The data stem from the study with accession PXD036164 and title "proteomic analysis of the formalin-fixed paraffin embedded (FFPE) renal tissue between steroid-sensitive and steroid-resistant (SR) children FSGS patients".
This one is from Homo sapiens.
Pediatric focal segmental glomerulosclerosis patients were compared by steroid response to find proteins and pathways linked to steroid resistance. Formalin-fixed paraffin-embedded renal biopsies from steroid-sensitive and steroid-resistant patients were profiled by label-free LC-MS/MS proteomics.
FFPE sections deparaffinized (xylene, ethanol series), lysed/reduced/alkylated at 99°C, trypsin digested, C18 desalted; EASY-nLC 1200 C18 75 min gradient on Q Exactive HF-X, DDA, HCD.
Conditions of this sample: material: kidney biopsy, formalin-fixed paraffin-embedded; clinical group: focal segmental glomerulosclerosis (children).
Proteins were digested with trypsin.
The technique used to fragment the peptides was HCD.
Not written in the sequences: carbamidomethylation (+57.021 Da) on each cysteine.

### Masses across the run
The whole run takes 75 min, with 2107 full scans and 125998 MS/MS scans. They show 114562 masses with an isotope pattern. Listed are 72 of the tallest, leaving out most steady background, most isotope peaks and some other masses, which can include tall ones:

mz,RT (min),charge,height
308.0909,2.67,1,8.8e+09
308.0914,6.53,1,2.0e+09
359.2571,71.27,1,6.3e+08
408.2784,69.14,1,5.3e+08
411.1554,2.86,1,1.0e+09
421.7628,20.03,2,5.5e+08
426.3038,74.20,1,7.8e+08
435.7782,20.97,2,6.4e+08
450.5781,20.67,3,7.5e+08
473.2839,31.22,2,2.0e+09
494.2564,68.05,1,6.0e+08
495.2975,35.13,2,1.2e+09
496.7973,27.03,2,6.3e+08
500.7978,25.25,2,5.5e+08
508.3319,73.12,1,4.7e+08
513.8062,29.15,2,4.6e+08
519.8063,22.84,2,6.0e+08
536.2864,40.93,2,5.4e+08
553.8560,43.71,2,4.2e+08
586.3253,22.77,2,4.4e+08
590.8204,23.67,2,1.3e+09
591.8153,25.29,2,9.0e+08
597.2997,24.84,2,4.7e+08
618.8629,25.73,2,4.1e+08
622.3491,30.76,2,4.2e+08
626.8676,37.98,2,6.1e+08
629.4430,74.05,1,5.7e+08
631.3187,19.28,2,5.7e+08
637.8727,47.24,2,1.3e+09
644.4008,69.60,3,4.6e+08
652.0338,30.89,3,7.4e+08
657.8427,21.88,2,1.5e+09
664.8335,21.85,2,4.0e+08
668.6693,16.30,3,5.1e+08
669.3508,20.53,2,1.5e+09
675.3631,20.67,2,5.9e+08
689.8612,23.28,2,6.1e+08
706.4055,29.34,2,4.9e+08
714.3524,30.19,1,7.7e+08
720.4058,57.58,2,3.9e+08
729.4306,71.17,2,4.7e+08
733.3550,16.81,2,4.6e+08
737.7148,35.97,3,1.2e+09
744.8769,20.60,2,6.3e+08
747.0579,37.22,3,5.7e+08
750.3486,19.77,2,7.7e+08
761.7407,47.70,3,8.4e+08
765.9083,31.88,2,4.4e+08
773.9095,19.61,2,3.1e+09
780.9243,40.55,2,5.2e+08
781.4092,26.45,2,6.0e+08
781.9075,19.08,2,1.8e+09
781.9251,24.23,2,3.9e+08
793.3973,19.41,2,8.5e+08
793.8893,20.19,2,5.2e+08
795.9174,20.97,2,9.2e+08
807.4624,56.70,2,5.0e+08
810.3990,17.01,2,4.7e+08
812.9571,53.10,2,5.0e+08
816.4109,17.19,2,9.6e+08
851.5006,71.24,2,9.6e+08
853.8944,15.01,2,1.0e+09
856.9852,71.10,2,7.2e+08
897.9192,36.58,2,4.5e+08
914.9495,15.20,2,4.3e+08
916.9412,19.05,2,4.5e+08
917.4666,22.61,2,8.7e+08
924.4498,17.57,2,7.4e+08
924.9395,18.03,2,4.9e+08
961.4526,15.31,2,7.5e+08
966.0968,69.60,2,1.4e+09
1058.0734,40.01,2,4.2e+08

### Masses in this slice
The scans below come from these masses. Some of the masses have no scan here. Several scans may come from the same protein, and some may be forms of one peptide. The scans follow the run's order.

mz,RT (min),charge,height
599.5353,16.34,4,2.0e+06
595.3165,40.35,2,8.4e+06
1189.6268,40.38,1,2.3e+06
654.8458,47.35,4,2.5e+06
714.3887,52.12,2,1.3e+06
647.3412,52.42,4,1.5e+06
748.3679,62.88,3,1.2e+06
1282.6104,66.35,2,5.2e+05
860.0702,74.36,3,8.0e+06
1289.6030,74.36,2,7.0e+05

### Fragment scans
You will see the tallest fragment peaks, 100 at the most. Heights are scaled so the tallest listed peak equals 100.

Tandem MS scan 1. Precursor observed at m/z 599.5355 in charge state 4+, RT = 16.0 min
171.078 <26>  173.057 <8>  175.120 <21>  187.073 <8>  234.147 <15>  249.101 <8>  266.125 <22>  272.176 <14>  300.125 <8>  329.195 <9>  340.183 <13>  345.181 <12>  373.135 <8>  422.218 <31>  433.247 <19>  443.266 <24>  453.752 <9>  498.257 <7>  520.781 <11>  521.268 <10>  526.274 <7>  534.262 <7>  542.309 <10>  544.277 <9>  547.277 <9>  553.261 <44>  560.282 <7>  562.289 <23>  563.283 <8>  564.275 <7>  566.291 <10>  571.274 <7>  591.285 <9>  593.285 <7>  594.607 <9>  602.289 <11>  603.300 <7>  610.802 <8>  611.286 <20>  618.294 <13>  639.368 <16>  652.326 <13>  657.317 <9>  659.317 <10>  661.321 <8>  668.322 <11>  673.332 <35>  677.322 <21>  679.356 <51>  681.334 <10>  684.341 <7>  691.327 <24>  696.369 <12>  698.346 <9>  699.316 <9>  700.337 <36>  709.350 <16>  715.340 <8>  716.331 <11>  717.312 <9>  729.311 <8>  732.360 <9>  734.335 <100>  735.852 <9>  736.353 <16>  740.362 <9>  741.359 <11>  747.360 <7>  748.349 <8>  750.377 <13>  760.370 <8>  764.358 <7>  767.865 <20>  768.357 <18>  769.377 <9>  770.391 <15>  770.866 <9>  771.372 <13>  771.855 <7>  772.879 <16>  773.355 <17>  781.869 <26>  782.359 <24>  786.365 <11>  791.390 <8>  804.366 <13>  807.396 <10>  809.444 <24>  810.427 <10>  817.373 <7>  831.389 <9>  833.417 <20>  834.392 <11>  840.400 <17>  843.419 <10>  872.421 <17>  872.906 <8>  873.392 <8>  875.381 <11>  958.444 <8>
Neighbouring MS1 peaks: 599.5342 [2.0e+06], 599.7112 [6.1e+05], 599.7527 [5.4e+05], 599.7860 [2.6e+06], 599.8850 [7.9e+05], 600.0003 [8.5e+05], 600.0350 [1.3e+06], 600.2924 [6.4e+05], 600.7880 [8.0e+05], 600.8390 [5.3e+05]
Matches: unassigned

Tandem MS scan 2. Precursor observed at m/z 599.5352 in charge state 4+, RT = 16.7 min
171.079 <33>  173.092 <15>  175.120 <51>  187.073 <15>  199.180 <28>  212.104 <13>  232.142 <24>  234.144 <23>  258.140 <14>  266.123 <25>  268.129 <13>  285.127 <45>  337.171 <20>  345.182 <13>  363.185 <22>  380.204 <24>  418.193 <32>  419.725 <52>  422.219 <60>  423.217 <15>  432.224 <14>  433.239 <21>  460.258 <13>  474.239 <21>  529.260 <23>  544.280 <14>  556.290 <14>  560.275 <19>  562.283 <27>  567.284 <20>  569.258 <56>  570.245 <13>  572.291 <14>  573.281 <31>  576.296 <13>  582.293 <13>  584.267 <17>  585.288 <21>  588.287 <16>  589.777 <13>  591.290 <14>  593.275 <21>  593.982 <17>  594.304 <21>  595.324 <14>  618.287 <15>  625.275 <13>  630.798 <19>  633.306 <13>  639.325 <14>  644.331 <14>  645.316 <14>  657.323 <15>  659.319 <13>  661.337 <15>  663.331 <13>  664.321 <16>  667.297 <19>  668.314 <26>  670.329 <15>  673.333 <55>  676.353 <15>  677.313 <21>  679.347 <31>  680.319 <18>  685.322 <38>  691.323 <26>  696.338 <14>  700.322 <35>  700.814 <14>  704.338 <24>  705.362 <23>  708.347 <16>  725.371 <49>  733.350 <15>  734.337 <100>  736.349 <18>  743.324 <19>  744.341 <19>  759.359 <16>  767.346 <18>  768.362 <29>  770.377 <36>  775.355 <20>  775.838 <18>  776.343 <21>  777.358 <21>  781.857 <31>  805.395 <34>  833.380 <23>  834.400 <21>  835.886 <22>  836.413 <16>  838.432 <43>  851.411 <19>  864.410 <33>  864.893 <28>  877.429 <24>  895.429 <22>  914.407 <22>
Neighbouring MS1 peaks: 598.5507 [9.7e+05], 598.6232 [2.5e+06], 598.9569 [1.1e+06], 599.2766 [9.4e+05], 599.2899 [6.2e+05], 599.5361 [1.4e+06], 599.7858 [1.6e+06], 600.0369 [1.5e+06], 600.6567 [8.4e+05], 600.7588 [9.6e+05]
Matches: none found

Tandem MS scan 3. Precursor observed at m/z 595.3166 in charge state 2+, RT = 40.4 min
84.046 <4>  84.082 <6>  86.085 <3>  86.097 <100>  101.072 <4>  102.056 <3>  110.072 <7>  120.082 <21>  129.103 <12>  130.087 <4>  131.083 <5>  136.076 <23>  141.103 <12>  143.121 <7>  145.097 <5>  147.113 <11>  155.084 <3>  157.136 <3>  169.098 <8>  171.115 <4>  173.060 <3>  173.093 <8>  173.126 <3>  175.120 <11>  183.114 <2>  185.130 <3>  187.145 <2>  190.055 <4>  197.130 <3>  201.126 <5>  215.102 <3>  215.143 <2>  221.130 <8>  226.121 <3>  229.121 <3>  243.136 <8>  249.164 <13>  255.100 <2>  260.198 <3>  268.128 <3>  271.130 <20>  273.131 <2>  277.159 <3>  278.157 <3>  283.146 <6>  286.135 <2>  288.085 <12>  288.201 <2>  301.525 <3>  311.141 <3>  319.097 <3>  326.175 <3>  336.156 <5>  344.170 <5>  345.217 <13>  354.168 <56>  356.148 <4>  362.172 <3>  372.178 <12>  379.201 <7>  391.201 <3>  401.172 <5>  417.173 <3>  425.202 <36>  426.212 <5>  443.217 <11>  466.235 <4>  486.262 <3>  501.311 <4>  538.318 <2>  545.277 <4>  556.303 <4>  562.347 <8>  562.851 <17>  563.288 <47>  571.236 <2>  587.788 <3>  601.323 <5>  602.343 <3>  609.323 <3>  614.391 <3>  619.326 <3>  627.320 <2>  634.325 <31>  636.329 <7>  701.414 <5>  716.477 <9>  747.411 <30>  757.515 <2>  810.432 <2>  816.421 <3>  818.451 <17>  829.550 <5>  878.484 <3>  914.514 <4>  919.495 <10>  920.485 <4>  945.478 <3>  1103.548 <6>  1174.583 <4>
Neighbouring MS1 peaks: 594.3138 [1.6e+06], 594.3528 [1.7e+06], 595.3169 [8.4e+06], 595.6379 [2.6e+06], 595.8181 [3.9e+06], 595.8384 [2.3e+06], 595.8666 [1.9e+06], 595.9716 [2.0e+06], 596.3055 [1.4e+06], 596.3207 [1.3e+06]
Matches:
  (fo)-EITALAPSTMK | 0.90
Protein: Actin, cytoplasmic 2 (ACTG1, P63261) (or a close relative)
Assigned peaks: imm. L/I = 86.097 | b3-H2O = 354.168 | y5 = 563.288 | b4-H2O = 425.202 | y6 = 634.325 | y7 = 747.411 | b2 = 271.130 | y8 = 818.451 | b3 = 372.178 | internal-AP-CO = 141.103 | y1-H2O = 129.103 | b4 = 443.217 | y1 = 147.113 | y9 = 919.495 | a2 = 243.136 | internal-TA = 173.093 | internal-AP = 169.098 | y3 = 379.201 | imm. K-NH3 = 84.082 | internal-TA-CO = 145.097 | y5-H2O = 545.277 | y1-NH3 = 130.087 | imm. E-H2O = 84.046 | y4 = 466.235 | b5 = 556.303 | imm. E = 102.056 | b6-H2O = 609.323 | internal-AL = 185.130 | internal-AL-CO = 157.136 | y2 = 278.157 | y3-NH3 = 362.172 | internal-TA-H2O = 155.084

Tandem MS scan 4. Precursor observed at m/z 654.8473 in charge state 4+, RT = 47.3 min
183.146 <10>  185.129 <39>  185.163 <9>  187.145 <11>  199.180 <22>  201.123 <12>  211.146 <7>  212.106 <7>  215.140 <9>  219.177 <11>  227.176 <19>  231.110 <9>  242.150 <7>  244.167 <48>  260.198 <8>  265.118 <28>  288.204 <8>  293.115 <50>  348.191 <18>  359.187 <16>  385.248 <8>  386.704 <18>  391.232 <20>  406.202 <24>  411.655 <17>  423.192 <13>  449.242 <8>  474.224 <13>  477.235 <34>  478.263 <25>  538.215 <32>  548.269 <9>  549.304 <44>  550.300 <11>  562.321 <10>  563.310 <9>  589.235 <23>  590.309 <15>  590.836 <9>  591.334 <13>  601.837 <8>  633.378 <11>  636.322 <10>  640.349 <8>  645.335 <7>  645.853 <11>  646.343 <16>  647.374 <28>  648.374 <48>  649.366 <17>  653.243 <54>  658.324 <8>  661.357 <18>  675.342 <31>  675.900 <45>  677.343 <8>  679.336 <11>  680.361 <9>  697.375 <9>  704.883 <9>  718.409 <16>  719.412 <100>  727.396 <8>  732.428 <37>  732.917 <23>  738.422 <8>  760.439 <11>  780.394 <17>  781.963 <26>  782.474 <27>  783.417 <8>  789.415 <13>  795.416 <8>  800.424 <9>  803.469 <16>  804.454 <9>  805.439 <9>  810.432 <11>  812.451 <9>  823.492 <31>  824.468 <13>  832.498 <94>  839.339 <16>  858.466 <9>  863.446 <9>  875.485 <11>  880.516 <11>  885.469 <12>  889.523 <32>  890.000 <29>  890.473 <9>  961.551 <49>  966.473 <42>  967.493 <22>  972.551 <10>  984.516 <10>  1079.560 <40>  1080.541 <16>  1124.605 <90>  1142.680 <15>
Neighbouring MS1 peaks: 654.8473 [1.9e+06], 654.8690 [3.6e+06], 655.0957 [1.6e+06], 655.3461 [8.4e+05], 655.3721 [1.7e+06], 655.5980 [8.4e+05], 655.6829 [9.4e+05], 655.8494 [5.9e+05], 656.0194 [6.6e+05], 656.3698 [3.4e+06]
Matches:
  GILTLK(me)YPIE(me)HGIVTNWDDM(ox)EK | 0.30
Protein: Actin, cytoplasmic 2 (ACTG1, P63261) (or a close relative), if the peptide is right
Assigned peaks: b15 2+ = 832.498 | y5 = 653.243 | b12 2+ = 675.900 | b13 2+ = 732.428 | y4 = 538.215 | b16 2+ = 889.523 | b15-H2O 2+ = 823.492 | b11 2+ = 647.374 | b14 2+ = 781.963 | y6-NH3 2+ = 411.655 | y6 = 839.339 | y4-CH4SO = 474.224 | y3 = 423.192 | b16-H2O 2+ = 880.516 | b4 = 385.248

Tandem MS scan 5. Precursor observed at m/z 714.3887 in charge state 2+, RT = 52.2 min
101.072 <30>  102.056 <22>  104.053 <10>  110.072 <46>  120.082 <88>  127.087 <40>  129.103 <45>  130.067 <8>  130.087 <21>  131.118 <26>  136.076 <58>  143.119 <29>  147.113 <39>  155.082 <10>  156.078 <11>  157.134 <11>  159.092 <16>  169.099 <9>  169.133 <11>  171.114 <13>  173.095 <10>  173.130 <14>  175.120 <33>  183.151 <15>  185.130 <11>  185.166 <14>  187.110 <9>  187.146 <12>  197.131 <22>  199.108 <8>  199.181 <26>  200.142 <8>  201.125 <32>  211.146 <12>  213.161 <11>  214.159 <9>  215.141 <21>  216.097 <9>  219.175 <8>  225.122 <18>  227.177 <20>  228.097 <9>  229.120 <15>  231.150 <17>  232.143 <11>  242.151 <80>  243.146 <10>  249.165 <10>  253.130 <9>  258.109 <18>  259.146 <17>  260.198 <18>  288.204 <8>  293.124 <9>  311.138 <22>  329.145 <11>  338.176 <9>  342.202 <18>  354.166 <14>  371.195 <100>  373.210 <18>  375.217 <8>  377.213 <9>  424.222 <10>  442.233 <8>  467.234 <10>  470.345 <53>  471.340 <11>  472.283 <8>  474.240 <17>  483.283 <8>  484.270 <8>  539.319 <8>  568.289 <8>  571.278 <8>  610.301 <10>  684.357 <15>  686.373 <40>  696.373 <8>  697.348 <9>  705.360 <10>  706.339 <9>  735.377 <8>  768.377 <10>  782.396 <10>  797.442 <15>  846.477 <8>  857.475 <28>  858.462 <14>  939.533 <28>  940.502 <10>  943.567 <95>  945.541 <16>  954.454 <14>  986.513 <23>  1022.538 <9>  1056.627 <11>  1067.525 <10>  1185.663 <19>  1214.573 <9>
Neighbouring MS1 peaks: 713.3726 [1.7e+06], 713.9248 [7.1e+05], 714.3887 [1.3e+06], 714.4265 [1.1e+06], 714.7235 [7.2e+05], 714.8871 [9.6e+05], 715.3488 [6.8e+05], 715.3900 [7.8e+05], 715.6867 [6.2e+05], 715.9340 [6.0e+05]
Matches: unassigned

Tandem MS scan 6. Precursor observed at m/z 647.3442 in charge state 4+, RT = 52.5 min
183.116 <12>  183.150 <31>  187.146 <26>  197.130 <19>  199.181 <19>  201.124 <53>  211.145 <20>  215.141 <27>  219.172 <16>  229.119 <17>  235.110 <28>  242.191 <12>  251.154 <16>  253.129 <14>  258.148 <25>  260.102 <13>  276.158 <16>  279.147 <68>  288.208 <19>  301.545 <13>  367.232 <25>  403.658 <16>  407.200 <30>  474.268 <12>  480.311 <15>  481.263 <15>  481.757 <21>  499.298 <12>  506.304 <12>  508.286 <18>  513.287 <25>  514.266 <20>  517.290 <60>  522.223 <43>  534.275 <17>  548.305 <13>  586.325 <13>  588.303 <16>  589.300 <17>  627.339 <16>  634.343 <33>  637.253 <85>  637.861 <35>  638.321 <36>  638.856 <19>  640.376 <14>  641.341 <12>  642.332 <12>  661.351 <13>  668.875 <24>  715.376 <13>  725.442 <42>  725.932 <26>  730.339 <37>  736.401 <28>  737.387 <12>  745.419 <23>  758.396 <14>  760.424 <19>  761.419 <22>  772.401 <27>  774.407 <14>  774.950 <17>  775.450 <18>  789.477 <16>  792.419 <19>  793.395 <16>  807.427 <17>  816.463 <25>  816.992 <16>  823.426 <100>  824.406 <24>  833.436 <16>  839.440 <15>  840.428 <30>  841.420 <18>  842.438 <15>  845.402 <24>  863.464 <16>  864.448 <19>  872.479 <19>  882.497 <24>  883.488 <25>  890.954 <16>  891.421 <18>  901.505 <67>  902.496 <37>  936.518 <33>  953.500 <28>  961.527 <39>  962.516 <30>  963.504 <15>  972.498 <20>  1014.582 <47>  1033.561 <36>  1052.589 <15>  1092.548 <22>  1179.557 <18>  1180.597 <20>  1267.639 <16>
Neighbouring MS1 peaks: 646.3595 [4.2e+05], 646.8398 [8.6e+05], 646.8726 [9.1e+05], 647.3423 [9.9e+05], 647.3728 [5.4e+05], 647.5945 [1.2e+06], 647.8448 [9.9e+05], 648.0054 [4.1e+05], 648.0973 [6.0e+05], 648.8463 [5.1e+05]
Matches: unassigned

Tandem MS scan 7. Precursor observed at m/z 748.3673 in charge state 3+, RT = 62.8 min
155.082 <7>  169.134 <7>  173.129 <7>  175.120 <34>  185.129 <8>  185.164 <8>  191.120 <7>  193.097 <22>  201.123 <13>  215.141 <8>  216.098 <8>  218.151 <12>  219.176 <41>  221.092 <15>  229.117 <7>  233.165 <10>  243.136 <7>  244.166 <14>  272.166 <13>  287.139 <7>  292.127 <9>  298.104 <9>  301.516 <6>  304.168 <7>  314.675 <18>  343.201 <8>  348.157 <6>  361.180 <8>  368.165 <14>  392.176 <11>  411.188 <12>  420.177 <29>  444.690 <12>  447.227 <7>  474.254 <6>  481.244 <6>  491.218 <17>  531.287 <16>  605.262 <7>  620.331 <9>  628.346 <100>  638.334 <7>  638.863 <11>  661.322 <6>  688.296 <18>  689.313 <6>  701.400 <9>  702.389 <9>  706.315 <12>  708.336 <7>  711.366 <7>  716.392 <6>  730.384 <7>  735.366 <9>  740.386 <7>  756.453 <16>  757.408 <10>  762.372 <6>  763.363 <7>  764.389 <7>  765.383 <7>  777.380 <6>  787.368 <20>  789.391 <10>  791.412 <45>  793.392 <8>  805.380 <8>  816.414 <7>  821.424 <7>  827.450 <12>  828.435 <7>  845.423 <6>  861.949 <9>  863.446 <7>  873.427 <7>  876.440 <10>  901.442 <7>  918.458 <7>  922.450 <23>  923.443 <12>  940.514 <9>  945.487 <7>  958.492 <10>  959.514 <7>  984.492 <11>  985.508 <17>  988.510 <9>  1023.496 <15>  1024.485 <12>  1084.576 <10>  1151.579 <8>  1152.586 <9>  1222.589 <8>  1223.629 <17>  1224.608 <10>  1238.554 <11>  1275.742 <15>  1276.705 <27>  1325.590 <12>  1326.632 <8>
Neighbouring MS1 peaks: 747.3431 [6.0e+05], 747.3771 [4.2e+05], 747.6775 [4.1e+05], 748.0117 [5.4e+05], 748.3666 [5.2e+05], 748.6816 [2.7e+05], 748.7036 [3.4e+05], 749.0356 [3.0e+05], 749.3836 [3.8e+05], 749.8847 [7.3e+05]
Matches:
  (fo)-DLYANTVLSGGTTMYPGIADR | 0.75
Protein: Actin, cytoplasmic 2 (ACTG1, P63261) (or a close relative), if the peptide is right
Assigned peaks: y6 = 628.346 | y7 = 791.412 | y1 = 175.120 | b3 = 420.177 | y8 = 922.450 | b7-H2O = 787.368 | b6-H2O = 688.296 | y6 2+ = 314.675 | b4 = 491.218 | y5 = 531.287 | y9 = 1023.496 | b6 = 706.315 | a3 = 392.176 | internal-GGT = 216.098 | y3 = 361.180 | b7 = 805.380 | b8 = 918.458 | a2 = 229.117 | b8-NH3 = 901.442 | internal-ANT = 287.139 | b5 = 605.262 | a7 = 777.380

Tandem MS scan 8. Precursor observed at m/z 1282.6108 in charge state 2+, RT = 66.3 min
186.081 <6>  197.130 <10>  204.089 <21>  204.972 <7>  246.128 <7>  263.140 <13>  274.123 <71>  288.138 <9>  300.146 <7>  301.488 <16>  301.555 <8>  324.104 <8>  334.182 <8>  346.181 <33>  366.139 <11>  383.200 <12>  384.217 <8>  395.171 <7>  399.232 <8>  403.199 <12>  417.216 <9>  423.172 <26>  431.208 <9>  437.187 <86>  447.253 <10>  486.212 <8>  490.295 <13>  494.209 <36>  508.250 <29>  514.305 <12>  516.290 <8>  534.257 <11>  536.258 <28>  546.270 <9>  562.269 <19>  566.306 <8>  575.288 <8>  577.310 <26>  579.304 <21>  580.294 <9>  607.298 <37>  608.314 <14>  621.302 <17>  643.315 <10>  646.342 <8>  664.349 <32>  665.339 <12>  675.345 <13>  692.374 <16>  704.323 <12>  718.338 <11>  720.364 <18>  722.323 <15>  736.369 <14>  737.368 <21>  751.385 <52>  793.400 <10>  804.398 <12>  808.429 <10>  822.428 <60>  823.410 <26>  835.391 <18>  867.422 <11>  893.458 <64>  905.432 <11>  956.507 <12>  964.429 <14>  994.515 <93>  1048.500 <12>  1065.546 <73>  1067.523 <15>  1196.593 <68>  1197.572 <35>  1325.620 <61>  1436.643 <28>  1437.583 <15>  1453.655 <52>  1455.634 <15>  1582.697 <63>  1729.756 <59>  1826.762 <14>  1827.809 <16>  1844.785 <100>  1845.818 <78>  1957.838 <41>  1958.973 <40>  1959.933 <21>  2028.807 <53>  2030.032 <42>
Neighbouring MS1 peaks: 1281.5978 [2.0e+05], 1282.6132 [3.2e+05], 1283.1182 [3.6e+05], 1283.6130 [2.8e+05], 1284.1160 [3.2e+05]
Matches:
  LCYVALDFEQEMATAASSSSLE(me)K | 0.70
  LCYVALDFEQEMATAASSSSLEK(me) | 0.20
Protein: Actin, cytoplasmic 2 (ACTG1, P63261) (or a close relative)
Assigned peaks under the best match: y10 = 994.515 | b3 = 437.187 | y11 = 1065.546 | b2 = 274.123 | y12 = 1196.593 | y9 = 893.458 | y15 = 1582.697 | y13 = 1325.620 | y8 = 822.428 | y14 = 1453.655 | y7 = 751.385 | b5 = 607.298 | internal-CYVA = 494.209 | y6 = 664.349 | y14-NH3 = 1436.643 | b4 = 536.258 | internal-CYV = 423.172 | y5 = 577.310 | b6 = 720.364 | b7 = 835.391 | y17-NH3 = 1827.809 | internal-YV = 263.140 | y4 = 490.295 | y11-NH3 = 1048.500 | y8-H2O = 804.398 | y14-H2O 2+ = 718.338 | y6-H2O = 646.342 | internal-CY = 324.104 | a2 = 246.128

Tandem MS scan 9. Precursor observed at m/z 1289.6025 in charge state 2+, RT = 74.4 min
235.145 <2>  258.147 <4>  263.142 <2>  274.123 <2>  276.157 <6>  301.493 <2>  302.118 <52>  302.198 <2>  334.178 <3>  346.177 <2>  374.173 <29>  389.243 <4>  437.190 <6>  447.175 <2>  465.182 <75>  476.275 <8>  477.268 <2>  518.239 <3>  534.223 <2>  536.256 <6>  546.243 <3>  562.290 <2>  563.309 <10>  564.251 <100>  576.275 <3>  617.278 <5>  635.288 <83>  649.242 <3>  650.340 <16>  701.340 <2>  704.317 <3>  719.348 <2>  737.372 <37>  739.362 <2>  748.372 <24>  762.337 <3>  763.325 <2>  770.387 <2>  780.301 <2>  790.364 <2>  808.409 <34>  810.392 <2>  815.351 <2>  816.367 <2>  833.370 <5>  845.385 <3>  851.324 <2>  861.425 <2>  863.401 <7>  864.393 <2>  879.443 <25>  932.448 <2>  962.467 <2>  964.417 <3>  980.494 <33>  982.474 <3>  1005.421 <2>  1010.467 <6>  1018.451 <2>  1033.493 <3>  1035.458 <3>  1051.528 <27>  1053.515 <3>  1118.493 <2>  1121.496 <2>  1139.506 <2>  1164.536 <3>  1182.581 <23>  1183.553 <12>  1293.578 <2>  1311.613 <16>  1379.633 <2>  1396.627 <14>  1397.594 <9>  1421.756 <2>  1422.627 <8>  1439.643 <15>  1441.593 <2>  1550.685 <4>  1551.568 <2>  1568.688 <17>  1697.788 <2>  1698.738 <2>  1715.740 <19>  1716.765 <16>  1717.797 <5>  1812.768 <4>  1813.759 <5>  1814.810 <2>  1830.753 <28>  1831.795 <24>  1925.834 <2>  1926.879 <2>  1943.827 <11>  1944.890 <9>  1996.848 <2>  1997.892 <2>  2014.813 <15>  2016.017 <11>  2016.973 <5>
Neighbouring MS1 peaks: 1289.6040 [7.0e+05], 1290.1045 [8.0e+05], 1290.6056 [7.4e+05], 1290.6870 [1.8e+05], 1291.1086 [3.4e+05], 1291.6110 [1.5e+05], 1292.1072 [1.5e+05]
Matches:
  (fo)-LCYVALDFEQEMATAASSSSLEK | 0.90
Protein: Actin, cytoplasmic 2 (ACTG1, P63261) (or a close relative)
Assigned peaks: b4 = 564.251 | b5 = 635.288 | b3 = 465.182 | b2 = 302.118 | y7 = 737.372 | y8 = 808.409 | y10 = 980.494 | y11 = 1051.528 | y9 = 879.443 | b6 = 748.372 | y12 = 1182.581 | y6 = 650.340 | y13 = 1311.613 | b11 = 1396.627 | y5 = 563.309 | y14-NH3 = 1422.627 | y4 = 476.275 | b7 = 863.401 | y2 = 276.157 | a4 = 536.256 | b8 = 1010.467 | a3 = 437.190 | b5-H2O = 617.278 | y3 = 389.243 | y15-H2O = 1550.685 | y2-H2O = 258.147 | b4-H2O = 546.243 | internal-YVA = 334.178 | b7-H2O = 845.385 | a8 = 982.474 | b18-H2O = 1997.892 | a2 = 274.123 | b9-H2O = 1121.496 | internal-YV = 263.142 | y16-NH3 = 1698.738 | internal-YV-CO = 235.145 | b9 = 1139.506 | y18-NH3 = 1926.879 | internal-FEQE = 534.223 | y16-H2O = 1697.788 | b3-H2O = 447.175 | y9-H2O = 861.425

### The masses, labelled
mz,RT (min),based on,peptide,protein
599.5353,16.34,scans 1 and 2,not assigned,-
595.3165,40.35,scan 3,(fo)-EITALAPSTMK,ACTG1 (or a close relative)
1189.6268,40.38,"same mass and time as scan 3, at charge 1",(fo)-EITALAPSTMK,ACTG1 (or a close relative)
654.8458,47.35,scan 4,GILTLK(me)YPIE(me)HGIVTNWDDM(ox)EK (only a guess),"ACTG1 (or a close relative), if the peptide is right"
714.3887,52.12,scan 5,not assigned,-
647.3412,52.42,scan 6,not assigned,-
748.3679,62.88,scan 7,(fo)-DLYANTVLSGGTTMYPGIADR (uncertain),"ACTG1 (or a close relative), if the peptide is right"
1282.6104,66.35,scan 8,LCYVALDFEQEMATAASSSSLE(me)K (site uncertain),ACTG1 (or a close relative)
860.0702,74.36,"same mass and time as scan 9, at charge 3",(fo)-LCYVALDFEQEMATAASSSSLEK,ACTG1 (or a close relative)
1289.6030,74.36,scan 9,(fo)-LCYVALDFEQEMATAASSSSLEK,ACTG1 (or a close relative)

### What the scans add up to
- Scans 3, 8 and 9: 2 peptides of Actin, cytoplasmic 2 (ACTG1, P63261). These scans cover residues 216-238 and 316-326 of its 375 residues. Each could also come from a close relative. Scans 4 and 7 may belong here too.